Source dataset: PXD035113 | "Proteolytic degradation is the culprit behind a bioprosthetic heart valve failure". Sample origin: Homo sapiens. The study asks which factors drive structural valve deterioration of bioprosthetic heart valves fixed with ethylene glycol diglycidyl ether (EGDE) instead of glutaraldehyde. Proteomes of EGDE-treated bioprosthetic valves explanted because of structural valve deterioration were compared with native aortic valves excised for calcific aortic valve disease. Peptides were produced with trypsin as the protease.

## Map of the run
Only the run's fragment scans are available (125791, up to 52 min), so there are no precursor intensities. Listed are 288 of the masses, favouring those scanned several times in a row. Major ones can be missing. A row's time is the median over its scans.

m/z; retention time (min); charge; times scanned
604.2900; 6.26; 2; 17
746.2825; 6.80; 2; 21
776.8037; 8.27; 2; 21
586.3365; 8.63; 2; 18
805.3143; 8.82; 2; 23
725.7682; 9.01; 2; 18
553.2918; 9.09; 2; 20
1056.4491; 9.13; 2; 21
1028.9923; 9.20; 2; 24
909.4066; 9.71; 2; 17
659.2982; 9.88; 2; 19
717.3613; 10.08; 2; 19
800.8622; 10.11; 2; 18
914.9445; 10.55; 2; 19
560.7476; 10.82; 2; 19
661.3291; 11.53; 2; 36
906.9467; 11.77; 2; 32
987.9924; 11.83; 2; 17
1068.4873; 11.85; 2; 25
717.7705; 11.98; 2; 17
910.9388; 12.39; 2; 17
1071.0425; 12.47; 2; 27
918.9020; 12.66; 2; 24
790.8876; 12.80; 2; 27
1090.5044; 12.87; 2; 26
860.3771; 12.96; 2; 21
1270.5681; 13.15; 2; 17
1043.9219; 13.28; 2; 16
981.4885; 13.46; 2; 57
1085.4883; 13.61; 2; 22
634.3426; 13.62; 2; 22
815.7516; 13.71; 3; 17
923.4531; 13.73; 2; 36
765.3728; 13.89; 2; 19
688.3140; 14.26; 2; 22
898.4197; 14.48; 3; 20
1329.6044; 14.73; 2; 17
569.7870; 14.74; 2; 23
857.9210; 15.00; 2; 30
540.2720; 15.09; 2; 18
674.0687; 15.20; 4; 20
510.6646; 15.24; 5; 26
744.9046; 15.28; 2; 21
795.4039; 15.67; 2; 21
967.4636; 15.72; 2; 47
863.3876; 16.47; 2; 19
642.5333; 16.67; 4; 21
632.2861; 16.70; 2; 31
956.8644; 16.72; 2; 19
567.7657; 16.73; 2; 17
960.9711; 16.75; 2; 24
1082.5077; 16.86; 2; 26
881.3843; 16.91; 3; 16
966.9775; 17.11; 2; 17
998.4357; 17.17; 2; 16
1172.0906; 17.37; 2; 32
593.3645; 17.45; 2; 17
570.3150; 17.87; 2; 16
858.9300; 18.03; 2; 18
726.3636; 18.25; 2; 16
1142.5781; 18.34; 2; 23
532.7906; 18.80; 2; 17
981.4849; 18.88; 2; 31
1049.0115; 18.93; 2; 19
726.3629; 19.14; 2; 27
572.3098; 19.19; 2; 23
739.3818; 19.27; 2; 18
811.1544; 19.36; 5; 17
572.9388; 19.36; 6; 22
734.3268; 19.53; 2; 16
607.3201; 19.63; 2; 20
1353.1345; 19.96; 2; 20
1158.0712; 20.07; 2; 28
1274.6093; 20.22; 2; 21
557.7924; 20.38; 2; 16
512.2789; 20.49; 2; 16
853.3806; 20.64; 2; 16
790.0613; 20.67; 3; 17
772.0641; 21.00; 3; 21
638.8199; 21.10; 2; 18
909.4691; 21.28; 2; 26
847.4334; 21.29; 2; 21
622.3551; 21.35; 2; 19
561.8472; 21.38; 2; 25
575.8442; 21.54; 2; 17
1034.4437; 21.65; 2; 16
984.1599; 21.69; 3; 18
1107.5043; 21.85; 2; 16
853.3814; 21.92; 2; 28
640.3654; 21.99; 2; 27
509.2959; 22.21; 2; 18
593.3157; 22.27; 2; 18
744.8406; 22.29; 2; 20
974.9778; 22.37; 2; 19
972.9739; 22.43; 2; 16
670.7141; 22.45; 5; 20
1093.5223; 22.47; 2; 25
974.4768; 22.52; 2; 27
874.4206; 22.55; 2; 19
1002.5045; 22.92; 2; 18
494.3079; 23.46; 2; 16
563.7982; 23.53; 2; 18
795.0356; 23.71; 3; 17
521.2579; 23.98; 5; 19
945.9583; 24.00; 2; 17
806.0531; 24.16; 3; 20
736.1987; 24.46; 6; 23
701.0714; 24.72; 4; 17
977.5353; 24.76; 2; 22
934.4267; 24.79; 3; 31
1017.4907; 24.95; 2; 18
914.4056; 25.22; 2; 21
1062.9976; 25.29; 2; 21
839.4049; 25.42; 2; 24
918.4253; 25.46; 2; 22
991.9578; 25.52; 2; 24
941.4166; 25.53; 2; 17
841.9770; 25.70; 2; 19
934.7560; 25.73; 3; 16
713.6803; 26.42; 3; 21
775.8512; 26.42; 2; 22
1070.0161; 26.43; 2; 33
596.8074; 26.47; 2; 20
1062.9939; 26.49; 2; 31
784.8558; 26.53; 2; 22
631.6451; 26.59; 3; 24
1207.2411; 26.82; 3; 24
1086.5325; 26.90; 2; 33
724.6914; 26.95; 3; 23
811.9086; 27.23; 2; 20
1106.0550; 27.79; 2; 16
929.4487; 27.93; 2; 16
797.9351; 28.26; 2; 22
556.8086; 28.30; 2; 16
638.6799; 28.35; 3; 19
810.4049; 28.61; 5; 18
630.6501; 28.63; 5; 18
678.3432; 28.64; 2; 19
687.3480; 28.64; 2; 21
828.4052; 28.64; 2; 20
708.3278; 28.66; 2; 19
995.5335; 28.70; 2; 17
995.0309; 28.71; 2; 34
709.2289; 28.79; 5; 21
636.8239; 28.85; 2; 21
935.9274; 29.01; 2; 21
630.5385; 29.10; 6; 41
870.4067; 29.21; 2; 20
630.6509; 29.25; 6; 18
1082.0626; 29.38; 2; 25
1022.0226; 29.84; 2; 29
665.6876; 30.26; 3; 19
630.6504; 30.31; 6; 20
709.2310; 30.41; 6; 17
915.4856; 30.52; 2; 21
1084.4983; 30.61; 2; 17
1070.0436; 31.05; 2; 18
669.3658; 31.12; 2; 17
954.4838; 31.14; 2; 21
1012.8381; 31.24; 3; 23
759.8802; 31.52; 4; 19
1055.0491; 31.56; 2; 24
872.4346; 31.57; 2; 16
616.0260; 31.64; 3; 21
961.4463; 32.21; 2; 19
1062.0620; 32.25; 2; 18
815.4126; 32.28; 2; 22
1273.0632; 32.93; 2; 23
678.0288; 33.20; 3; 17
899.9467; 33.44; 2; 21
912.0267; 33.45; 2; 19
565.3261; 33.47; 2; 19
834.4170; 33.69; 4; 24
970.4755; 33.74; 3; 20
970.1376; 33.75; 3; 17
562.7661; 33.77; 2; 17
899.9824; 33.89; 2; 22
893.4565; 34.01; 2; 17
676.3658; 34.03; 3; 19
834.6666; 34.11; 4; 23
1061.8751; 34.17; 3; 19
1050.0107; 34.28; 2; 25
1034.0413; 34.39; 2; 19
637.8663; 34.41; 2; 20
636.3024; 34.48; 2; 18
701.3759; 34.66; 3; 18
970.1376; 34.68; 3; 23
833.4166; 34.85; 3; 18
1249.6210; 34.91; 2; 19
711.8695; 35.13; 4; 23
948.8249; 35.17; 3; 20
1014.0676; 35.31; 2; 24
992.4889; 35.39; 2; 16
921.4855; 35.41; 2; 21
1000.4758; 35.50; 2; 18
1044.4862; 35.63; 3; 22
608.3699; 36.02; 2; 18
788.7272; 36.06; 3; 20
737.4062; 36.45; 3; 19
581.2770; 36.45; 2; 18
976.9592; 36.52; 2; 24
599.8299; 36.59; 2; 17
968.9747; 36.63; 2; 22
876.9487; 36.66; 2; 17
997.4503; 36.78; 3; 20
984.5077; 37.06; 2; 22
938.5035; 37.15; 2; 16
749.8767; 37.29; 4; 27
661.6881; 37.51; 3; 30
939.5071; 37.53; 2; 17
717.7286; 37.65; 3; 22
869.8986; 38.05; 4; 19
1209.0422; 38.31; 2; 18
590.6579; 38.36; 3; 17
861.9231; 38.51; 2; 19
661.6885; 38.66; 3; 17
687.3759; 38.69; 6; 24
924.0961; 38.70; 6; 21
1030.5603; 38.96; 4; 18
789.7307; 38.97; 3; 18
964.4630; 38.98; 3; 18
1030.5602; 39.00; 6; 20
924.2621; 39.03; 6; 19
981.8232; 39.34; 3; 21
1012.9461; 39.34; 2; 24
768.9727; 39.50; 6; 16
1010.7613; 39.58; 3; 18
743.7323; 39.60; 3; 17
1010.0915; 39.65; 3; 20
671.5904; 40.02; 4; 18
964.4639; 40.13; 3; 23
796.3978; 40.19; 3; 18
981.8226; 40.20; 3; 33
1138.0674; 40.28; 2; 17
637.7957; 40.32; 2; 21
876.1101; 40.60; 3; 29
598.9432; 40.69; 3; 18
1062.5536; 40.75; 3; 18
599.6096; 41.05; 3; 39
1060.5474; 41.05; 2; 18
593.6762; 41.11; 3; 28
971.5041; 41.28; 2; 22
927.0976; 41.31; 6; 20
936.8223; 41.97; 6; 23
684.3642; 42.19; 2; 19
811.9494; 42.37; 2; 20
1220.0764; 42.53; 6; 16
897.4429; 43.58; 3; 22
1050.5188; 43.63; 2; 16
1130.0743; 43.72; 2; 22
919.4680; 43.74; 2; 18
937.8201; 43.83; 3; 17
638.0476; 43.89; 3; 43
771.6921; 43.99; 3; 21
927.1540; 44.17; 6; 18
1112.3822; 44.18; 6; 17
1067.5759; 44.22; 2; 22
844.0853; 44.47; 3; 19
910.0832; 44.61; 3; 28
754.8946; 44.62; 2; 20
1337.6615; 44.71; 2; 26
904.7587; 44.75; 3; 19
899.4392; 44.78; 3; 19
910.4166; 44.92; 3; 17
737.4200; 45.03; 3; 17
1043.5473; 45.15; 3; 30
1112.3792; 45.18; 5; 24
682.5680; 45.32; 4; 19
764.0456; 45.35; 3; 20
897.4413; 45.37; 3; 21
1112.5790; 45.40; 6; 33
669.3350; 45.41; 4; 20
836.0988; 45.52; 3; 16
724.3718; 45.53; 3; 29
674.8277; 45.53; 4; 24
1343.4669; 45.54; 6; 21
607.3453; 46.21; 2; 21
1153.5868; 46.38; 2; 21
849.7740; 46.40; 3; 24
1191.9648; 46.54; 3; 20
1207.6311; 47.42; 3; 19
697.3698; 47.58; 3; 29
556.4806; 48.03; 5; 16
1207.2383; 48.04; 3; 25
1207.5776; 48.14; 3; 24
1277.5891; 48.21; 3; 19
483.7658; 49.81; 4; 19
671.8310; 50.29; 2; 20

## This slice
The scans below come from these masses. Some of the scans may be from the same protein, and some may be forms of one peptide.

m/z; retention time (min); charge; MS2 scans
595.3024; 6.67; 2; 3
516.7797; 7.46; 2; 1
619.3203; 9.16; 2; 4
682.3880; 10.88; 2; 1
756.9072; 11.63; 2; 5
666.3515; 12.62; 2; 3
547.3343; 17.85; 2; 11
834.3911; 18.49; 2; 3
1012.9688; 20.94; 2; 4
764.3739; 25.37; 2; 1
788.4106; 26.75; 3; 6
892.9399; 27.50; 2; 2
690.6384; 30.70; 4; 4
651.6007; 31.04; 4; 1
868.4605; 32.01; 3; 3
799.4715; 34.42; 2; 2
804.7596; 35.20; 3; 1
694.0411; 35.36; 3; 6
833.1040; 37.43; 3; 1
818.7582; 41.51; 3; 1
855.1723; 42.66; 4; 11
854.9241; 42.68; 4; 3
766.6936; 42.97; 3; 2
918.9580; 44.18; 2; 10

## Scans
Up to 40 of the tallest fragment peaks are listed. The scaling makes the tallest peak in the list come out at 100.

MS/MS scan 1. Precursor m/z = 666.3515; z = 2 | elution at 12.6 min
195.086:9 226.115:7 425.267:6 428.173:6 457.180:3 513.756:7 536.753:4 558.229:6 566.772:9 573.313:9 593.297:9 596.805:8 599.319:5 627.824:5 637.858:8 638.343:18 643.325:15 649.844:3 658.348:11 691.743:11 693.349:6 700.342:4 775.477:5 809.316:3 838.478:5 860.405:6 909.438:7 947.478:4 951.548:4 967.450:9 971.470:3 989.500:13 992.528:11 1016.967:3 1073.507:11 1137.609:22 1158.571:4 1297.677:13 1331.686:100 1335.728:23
What each peak is: 195.086 -> b2, 457.180 -> b4, 536.753 -> b10 2+, 558.229 -> b5, 593.297 -> b11 2+, 1137.609 -> y10, 1331.686 -> parent
Possible identities:
1. GHFDTLSKGELK 90%

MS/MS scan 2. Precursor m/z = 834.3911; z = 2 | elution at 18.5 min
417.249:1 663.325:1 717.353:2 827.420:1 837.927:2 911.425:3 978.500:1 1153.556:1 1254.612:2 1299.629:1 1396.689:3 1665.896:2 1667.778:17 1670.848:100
What each peak is: 911.425 -> y9, 1153.556 -> y11, 1667.778 -> parent
Possible identities:
1. GFYFNKPTGYGSSSR 60%

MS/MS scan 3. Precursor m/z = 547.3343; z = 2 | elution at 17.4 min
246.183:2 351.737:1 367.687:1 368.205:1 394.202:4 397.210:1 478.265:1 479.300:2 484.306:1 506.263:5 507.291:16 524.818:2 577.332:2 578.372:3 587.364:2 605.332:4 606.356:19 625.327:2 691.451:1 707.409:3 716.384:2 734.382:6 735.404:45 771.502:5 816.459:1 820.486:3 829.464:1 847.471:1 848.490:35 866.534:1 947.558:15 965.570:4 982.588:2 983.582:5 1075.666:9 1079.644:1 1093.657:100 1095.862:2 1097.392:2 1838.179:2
What each peak is: 246.183 -> y2, 368.205 -> b7 2+, 606.356 -> b6, 707.409 -> a7, 735.404 -> b7, 848.490 -> b8, 947.558 -> b9, 965.570 -> y9, 1093.657 -> parent
Possible identities:
1. KVPPSPELVK 90%

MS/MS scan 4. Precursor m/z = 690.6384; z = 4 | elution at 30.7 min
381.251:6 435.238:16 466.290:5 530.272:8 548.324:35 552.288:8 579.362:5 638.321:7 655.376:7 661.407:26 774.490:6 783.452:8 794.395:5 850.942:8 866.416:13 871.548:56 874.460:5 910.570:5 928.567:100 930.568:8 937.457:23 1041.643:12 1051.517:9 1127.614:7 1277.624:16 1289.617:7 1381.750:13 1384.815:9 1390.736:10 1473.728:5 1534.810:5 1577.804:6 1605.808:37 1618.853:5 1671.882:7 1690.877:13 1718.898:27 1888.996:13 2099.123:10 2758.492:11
What each peak is: 381.251 -> internal-LIGP, 435.238 -> y3, 548.324 -> y4, 661.407 -> y5, 774.490 -> y6, 794.395 -> b15-H2O 2+, 850.942 -> b16-H2O 2+, 866.416 -> b7, 871.548 -> y7, 928.567 -> y8, 937.457 -> b8, 1041.643 -> y9, 1277.624 -> b11, 1390.736 -> b12, 1577.804 -> a15, 1605.808 -> b15, 1718.898 -> b16, 1888.996 -> b18, 2099.123 -> b20
Possible identities:
1. IYHSHIDAPKDIASGLIGPLIIC[+57.0215]KK 99%

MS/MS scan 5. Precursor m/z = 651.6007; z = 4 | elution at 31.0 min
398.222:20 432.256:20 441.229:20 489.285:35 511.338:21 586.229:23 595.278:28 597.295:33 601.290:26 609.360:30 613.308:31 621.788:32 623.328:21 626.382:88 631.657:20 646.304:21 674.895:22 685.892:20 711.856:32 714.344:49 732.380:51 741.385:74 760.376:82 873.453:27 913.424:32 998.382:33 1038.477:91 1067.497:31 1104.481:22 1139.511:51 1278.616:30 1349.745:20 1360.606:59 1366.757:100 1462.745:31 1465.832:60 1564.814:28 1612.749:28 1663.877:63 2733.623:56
What each peak is: 398.222 -> b3, 511.338 -> y4, 613.308 -> b5, 623.328 -> y21 4+, 674.895 -> y12-NH3 2+, 732.380 -> a6, 760.376 -> b6, 1038.477 -> b8, 1139.511 -> b9, 1663.877 -> y15-NH3
Possible identities:
1. LFHTNFYDTVGTIQLINDHVKK 90%

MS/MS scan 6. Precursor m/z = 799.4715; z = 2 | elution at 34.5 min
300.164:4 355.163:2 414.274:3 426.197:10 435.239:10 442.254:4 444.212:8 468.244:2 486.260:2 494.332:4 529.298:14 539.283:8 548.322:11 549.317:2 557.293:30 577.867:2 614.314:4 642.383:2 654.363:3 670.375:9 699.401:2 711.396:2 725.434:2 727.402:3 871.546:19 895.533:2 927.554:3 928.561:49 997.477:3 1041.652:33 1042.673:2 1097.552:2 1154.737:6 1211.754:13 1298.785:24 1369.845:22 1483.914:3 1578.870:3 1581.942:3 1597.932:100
Compared with scan 4, this peptide measures about 1161.60 Da lighter. Recurring here: that scan's y3, y4, y7, y8 and y9. Shifted by that mass: scan 4's b15 to 444.212 (b5 here), b16 to 557.293 (b6 here), b18 to 727.402 (b8 here).
What each peak is: 426.197 -> b5-H2O, 435.239 -> y3, 444.212 -> b5, 529.298 -> a6, 539.283 -> b6-H2O, 548.322 -> y4, 557.293 -> b6, 577.867 -> y10 2+, 642.383 -> a7, 670.375 -> b7, 699.401 -> a8, 725.434 -> internal-PLIIC[+57.0215]K, 727.402 -> b8, 871.546 -> y7, 928.561 -> y8, 1041.652 -> y9, 1154.737 -> y10, 1211.754 -> y11, 1298.785 -> y12, 1369.845 -> y13, 1597.932 -> parent
Possible identities:
1. DIASGLIGPLIIC[+57.0215]KK 99%

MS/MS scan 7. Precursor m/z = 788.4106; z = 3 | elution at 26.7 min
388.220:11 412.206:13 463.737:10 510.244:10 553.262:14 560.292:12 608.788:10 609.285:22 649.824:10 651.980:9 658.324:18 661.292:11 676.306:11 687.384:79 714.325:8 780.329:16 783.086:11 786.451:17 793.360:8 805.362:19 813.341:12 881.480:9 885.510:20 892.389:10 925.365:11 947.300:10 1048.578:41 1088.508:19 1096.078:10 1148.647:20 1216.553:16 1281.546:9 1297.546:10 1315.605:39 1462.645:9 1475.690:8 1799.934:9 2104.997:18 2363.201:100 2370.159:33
What each peak is: 608.788 -> b11 2+, 658.324 -> b12 2+, 687.384 -> y5, 786.451 -> y6, 885.510 -> y7, 1048.578 -> y8, 1216.553 -> b11, 1315.605 -> b12, 2104.997 -> y18-NH3, 2363.201 -> parent
Possible identities:
1. KLGQSLDC[+57.0215]NAEVYVVPWEKK 90%

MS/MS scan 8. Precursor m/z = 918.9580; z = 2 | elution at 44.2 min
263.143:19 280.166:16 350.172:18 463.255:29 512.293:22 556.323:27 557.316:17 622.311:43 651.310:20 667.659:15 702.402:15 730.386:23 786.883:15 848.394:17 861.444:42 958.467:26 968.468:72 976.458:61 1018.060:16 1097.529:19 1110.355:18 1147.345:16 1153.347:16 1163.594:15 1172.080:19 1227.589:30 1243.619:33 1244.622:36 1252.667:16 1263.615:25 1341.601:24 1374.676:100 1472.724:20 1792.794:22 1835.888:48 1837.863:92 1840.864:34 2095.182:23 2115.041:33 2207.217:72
What each peak is: 263.143 -> y2, 350.172 -> y3, 463.255 -> y4, 556.323 -> b5-H2O, 651.310 -> y6, 848.394 -> b7, 861.444 -> y8, 976.458 -> b8, 1243.619 -> b11, 1244.622 -> b11 isotope, 1374.676 -> b12
Possible identities:
1. IYPTVNC[+57.0215]QPLGMISLM 90%

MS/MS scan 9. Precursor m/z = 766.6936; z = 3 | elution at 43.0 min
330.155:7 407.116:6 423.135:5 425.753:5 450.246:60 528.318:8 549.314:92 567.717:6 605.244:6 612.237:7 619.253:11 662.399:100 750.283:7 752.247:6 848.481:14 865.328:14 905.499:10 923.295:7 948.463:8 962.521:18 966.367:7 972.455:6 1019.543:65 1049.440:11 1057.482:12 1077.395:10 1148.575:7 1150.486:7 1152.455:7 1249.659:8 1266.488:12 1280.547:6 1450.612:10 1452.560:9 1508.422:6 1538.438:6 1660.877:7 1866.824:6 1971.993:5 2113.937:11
What each peak is: 423.135 -> internal-FC[+57.0215]D, 450.246 -> y3, 528.318 -> b5, 549.314 -> y4, 619.253 -> internal-PVFC[+57.0215]D, 662.399 -> y5, 848.481 -> y6, 905.499 -> y7, 962.521 -> y8, 1019.543 -> y9, 1049.440 -> b9, 1057.482 -> y18 2+, 1148.575 -> y10, 1150.486 -> b10, 1450.612 -> b14, 2113.937 -> y18
Possible identities:
1. ALPVFC[+57.0215]DMDTEGGGWLVFQR 99%

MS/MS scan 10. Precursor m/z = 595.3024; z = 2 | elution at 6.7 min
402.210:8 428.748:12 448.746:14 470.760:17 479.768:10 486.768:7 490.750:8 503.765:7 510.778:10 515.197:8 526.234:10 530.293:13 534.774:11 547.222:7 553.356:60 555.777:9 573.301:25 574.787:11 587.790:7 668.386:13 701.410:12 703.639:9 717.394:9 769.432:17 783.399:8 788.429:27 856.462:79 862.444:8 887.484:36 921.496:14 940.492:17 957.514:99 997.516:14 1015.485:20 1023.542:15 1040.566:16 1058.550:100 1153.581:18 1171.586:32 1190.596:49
What each peak is: 553.356 -> y4, 668.386 -> y5, 769.432 -> y6, 856.462 -> y7, 940.492 -> y8-NH3, 957.514 -> y8, 1015.485 -> b9, 1058.550 -> y9
Possible identities:
1. MTTSTDHLKR 99%

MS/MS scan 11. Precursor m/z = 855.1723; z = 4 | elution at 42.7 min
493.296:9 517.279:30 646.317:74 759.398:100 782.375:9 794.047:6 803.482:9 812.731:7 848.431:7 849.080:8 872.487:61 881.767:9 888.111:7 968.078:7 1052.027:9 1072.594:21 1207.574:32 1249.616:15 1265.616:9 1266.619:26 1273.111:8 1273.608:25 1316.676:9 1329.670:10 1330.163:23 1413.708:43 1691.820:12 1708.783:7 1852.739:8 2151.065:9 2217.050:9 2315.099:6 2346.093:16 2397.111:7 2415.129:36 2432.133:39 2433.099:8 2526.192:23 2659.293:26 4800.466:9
What each peak is: 493.296 -> y8 2+, 517.279 -> y4, 646.317 -> y5, 759.398 -> y6, 872.487 -> y7, 1072.594 -> y9, 1249.616 -> b10-NH3, 1273.608 -> b21 2+, 1316.676 -> y11, 1330.163 -> b22 2+, 1413.708 -> b11, 2217.050 -> b18, 2346.093 -> b19, 2415.129 -> b20-H2O, 2433.099 -> b20, 2659.293 -> b22
Possible identities:
1. QKDVDKEFYLFPTVFDEN[+0.9840]ESLLLEDNIR 85%

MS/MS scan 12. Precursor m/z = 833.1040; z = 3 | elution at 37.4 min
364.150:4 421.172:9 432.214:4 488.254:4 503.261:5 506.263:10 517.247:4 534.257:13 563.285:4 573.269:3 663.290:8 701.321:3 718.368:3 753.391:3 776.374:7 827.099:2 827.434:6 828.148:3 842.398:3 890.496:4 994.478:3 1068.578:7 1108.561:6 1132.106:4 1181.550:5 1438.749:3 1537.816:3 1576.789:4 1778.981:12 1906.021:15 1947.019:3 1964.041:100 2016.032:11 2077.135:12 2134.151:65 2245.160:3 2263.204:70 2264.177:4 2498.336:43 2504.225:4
What each peak is: 364.150 -> b3, 421.172 -> b4, 506.263 -> a5, 534.257 -> b5, 573.269 -> b6-H2O, 701.321 -> b7-H2O, 827.099 -> parent-H2O 3+, 827.434 -> parent-NH3 3+, 1132.106 -> y20 2+, 1778.981 -> y15, 1947.019 -> y17-NH3, 1964.041 -> y17, 2077.135 -> y18, 2134.151 -> y19, 2245.160 -> y20-H2O, 2263.204 -> y20
Possible identities:
1. SFEGLGQLEVLTLDHNQLQEVK 60%

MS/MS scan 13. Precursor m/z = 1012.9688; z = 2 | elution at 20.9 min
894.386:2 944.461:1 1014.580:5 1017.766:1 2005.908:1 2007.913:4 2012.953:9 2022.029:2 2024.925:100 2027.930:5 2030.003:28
What each peak is: 894.386 -> b7, 2024.925 -> parent
Possible identities:
1. HSFYMLDKHDFQDSVR 60%

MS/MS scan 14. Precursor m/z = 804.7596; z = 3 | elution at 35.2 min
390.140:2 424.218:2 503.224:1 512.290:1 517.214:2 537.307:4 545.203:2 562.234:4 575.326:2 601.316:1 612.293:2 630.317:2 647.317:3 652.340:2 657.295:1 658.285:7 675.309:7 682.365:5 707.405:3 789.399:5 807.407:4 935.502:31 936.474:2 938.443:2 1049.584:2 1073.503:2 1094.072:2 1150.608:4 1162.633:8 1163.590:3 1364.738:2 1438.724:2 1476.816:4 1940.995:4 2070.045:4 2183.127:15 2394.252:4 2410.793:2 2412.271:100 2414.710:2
What each peak is: 601.316 -> b5, 652.340 -> y5, 682.365 -> b12 2+, 789.399 -> y6, 936.474 -> y7, 1150.608 -> b10, 1163.590 -> y9, 1476.816 -> b13, 1940.995 -> y16, 2070.045 -> y17, 2183.127 -> y18, 2412.271 -> parent
Possible identities:
1. TKLEEHLEGIVNIFHQYSVR 99%

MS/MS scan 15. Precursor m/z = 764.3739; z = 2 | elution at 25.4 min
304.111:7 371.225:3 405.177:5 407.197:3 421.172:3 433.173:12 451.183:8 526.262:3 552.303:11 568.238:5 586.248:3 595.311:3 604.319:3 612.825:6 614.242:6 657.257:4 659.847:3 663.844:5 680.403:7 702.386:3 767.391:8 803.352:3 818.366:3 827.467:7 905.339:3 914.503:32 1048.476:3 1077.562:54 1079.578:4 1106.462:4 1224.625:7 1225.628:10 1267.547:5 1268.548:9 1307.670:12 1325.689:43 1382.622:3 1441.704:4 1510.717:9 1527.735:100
What each peak is: 304.111 -> b3, 371.225 -> y3-H2O, 433.173 -> b4-H2O, 451.183 -> b4, 552.303 -> y4, 586.248 -> a5, 612.825 -> y9 2+, 614.242 -> b5, 680.403 -> y5, 827.467 -> y6, 914.503 -> y7, 1077.562 -> y8, 1224.625 -> y9, 1225.628 -> y9 isotope, 1268.548 -> b10, 1307.670 -> y10-H2O, 1325.689 -> y10, 1527.735 -> parent
Possible identities:
1. SDTFYSFKYEIK 99%

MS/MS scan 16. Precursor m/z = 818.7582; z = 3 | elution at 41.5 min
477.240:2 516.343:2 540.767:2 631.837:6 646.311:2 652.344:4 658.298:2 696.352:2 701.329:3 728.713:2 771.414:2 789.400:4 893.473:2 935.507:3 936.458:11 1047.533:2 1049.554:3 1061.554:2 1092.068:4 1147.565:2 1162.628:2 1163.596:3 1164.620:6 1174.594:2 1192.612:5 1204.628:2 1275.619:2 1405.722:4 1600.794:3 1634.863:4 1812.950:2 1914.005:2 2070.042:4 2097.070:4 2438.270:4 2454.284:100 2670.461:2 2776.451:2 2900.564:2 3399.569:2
Against scan 14, this peptide measures about 42.00 Da heavier. Recurring here: scan 14's y5, y6, y7, y9 and y17. Moved by the same mass: that scan's b10 to 1192.612.
What each peak is: 631.837 -> y10 2+, 652.344 -> y5, 789.400 -> y6, 893.473 -> b7, 936.458 -> y7, 1047.533 -> b17 2+, 1049.554 -> y8, 1092.068 -> y18 2+, 1163.596 -> y9, 1164.620 -> a10, 1192.612 -> b10, 1405.722 -> b12, 2070.042 -> y17, 2454.284 -> parent
Possible identities:
1. [+42.0106]-TKLEEHLEGIVNIFHQYSVR 90%

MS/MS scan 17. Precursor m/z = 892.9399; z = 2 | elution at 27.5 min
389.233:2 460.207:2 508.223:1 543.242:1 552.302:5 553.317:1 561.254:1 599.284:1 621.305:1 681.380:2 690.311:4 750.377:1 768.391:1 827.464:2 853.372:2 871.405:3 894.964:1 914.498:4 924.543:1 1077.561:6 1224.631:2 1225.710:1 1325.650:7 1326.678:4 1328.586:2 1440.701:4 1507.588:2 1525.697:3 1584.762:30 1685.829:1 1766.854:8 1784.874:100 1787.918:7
Relative to scan 15, this peptide measures about 257.13 Da heavier. Recurring here: scan 15's y4, y6, y7, y8 and y9. Moved by the same mass: that scan's b3 to 561.254 (b6 here), b10 to 1525.697 (b13 here).
What each peak is: 389.233 -> y3, 460.207 -> b5, 543.242 -> b6-H2O, 552.302 -> y4, 561.254 -> b6, 690.311 -> b7-H2O, 827.464 -> y6, 853.372 -> b8-H2O, 914.498 -> y7, 1077.561 -> y8, 1224.631 -> y9, 1440.701 -> y11, 1525.697 -> b13, 1584.762 -> y13, 1784.874 -> parent
Possible identities:
1. TVGSDTFYSFKYEIK 99%

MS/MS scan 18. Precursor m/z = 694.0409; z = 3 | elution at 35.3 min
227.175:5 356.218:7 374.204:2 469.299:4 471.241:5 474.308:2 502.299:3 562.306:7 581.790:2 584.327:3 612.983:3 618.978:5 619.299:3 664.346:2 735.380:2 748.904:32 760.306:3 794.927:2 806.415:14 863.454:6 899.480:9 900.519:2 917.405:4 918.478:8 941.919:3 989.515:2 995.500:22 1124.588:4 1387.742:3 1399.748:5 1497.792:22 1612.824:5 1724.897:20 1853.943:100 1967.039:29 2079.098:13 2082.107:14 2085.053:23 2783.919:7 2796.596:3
What each peak is: 227.175 -> b2, 356.218 -> b3, 469.299 -> b4, 562.306 -> y9 2+, 584.327 -> b5, 664.346 -> y5, 735.380 -> y6, 748.904 -> y12 2+, 806.415 -> y13 2+, 918.478 -> y15-H2O 2+, 995.500 -> y8, 1399.748 -> y11, 1724.897 -> y14, 1853.943 -> y15, 1967.039 -> y16
Possible identities:
1. LLEIDPYLKPYAVDFQR 99%

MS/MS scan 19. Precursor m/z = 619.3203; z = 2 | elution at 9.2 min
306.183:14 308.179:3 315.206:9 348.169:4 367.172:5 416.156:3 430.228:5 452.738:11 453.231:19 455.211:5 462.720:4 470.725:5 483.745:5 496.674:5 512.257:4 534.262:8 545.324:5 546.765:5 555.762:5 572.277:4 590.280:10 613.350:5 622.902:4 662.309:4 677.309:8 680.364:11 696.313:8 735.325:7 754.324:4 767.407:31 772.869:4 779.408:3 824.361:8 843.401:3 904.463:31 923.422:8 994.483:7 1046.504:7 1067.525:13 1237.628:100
What each peak is: 306.183 -> a2, 315.206 -> y3, 348.169 -> b5 2+, 430.228 -> y4, 452.738 -> y8 2+, 453.231 -> b3-H2O, 534.262 -> y9 2+, 677.309 -> b5-H2O, 680.364 -> y6, 767.407 -> y7, 904.463 -> y8, 923.422 -> b7, 994.483 -> b8, 1067.525 -> y9, 1237.628 -> parent
Possible identities:
1. [+57.0215]-IYHSHIDAPK 80%

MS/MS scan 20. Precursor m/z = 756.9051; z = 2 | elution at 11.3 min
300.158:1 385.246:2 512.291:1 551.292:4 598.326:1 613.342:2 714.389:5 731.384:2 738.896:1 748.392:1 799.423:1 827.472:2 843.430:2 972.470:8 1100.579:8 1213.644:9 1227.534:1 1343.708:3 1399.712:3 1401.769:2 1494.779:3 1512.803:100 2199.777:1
What each peak is: 300.158 -> b3, 512.291 -> y4, 598.326 -> y10-H2O 2+, 613.342 -> y5, 714.389 -> y6, 748.392 -> parent-NH3 2+, 799.423 -> b7, 843.430 -> y7, 972.470 -> y8, 1100.579 -> y9, 1213.644 -> y10, 1399.712 -> y12, 1512.803 -> parent
Possible identities:
1. IGEIKEETTSHLR 99%

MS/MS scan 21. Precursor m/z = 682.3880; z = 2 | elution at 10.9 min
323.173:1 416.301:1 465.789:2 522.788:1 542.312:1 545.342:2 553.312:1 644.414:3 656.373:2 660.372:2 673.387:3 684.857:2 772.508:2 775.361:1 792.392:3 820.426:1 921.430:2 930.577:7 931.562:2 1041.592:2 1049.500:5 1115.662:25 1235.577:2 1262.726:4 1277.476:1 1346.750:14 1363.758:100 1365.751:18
What each peak is: 416.301 -> y3, 545.342 -> y4, 673.387 -> parent-H2O 2+, 1041.592 -> y9-NH3, 1115.662 -> y10, 1262.726 -> y11
Possible identities:
1. TFGGGTK[+57.0215]LEIKR 35%

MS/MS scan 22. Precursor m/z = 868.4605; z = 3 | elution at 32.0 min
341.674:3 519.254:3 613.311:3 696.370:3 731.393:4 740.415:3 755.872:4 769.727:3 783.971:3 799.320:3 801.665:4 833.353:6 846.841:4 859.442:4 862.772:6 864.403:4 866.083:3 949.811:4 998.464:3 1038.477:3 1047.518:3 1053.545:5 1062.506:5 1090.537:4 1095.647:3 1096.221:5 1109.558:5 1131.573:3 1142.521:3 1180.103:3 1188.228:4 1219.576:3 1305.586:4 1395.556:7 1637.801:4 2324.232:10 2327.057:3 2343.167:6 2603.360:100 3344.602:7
What each peak is: 613.311 -> b5, 740.415 -> y6, 862.772 -> parent-NH3 3+, 1038.477 -> b8, 1637.801 -> b14, 2343.167 -> y20, 2603.360 -> parent
Possible identities:
1. LFHTNFYDTVGTIQLINDHVKK 60%

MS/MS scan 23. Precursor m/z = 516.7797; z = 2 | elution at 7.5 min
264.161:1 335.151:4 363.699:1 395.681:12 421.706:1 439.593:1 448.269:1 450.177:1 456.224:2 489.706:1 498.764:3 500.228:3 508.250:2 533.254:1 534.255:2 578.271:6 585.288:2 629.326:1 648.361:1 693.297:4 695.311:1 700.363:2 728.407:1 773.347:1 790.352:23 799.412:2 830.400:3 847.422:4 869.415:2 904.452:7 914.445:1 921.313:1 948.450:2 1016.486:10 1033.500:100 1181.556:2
What each peak is: 335.151 -> b6-NH3 2+, 448.269 -> y4, 585.288 -> b5, 799.412 -> b7, 830.400 -> y7-NH3, 847.422 -> y7, 869.415 -> b8-NH3, 904.452 -> y8
Possible identities:
1. KGHFDTLSK 90%
Another precursor seems to contribute: MLPDKDC[+57.0215]R, charge 2, m/z 517.74; its peaks: 450.177 -> y3, 578.271 -> y4, 693.297 -> y5, 790.352 -> y6

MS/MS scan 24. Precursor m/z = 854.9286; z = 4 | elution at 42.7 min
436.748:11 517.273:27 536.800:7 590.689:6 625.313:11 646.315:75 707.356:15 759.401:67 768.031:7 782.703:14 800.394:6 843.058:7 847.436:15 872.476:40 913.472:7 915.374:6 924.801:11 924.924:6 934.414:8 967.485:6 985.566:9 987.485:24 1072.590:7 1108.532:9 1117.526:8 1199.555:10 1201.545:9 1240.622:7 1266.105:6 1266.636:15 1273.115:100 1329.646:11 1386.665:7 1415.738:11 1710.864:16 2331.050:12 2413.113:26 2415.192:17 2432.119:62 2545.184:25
Compared with scan 11, this peptide measures about 0.97 Da lighter. Recurring here: that scan's y4, y5, y6, y7 and y9. Shifted by that mass, divided by the ion's charge: scan 11's b20 to 2432.119, b21 2+ to 1273.115, b22 2+ to 1329.646.
What each peak is: 436.748 -> y7 2+, 517.273 -> y4, 536.800 -> y9 2+, 625.313 -> b10-NH3 2+, 646.315 -> y5, 707.356 -> b11 2+, 759.401 -> y6, 847.436 -> b14-NH3 2+, 872.476 -> y7, 967.485 -> b24 3+, 985.566 -> y8, 1072.590 -> y9, 1108.532 -> b18 2+, 1266.636 -> b10, 1273.115 -> b21 2+, 1329.646 -> b22 2+, 1710.864 -> b14, 2432.119 -> b20, 2545.184 -> b21
Possible identities:
1. QKDVDKEFYLFPTVFDENESLLLEDNIR 90%

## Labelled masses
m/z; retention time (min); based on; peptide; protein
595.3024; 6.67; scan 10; MTTSTDHLKR; ITGA1
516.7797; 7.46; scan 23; KGHFDTLSK; S100A12
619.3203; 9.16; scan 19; [+57.0215]-IYHSHIDAPK (uncertain); CP, if the peptide is right
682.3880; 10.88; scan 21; TFGGGTK[+57.0215]LEIKR (only a guess); -
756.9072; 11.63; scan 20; IGEIKEETTSHLR; a variant or close relative of KNG1
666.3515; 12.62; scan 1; GHFDTLSKGELK; S100A12
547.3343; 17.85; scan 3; KVPPSPELVK; SYMPK
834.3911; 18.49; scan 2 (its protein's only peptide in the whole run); GFYFNKPTGYGSSSR (uncertain); IGF1, if the peptide is right (rests on one peptide)
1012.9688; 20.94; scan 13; HSFYMLDKHDFQDSVR (uncertain); ITGA1, if the peptide is right
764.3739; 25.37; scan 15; SDTFYSFKYEIK; KNG1
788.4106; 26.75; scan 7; KLGQSLDC[+57.0215]NAEVYVVPWEKK; KNG1
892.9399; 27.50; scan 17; TVGSDTFYSFKYEIK; KNG1
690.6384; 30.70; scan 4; IYHSHIDAPKDIASGLIGPLIIC[+57.0215]KK; CP
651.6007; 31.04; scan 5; LFHTNFYDTVGTIQLINDHVKK; SERPINA4
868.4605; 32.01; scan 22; LFHTNFYDTVGTIQLINDHVKK (uncertain); SERPINA4, if the peptide is right
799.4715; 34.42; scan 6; DIASGLIGPLIIC[+57.0215]KK; CP
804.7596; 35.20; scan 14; TKLEEHLEGIVNIFHQYSVR; S100A12
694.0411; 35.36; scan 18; LLEIDPYLKPYAVDFQR; GBE1
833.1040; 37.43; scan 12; SFEGLGQLEVLTLDHNQLQEVK (uncertain); IGFALS, if the peptide is right
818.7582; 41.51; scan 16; [+42.0106]-TKLEEHLEGIVNIFHQYSVR; S100A12
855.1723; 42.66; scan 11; QKDVDKEFYLFPTVFDEN[+0.9840]ESLLLEDNIR; CP
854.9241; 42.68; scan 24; QKDVDKEFYLFPTVFDENESLLLEDNIR; CP
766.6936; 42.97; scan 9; ALPVFC[+57.0215]DMDTEGGGWLVFQR; FCN3
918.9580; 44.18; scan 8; IYPTVNC[+57.0215]QPLGMISLM; KNG1

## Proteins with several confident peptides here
- Scans 1, 14, 16 and 23: 3 peptides of Protein S100-A12 (S100A12, P80511). These scans cover residues 2-34 of its 92 residues.
- Scans 4, 6, 11 and 24: 3 peptides of Ceruloplasmin (CP, P00450). These scans cover residues 178-202 and 571-598 of its 1065 residues. Scan 19 may belong here too.
- Scans 7, 8, 15, 17 and 20: 5 peptides of Kininogen-1 (KNG1, P01042) or of its close relatives.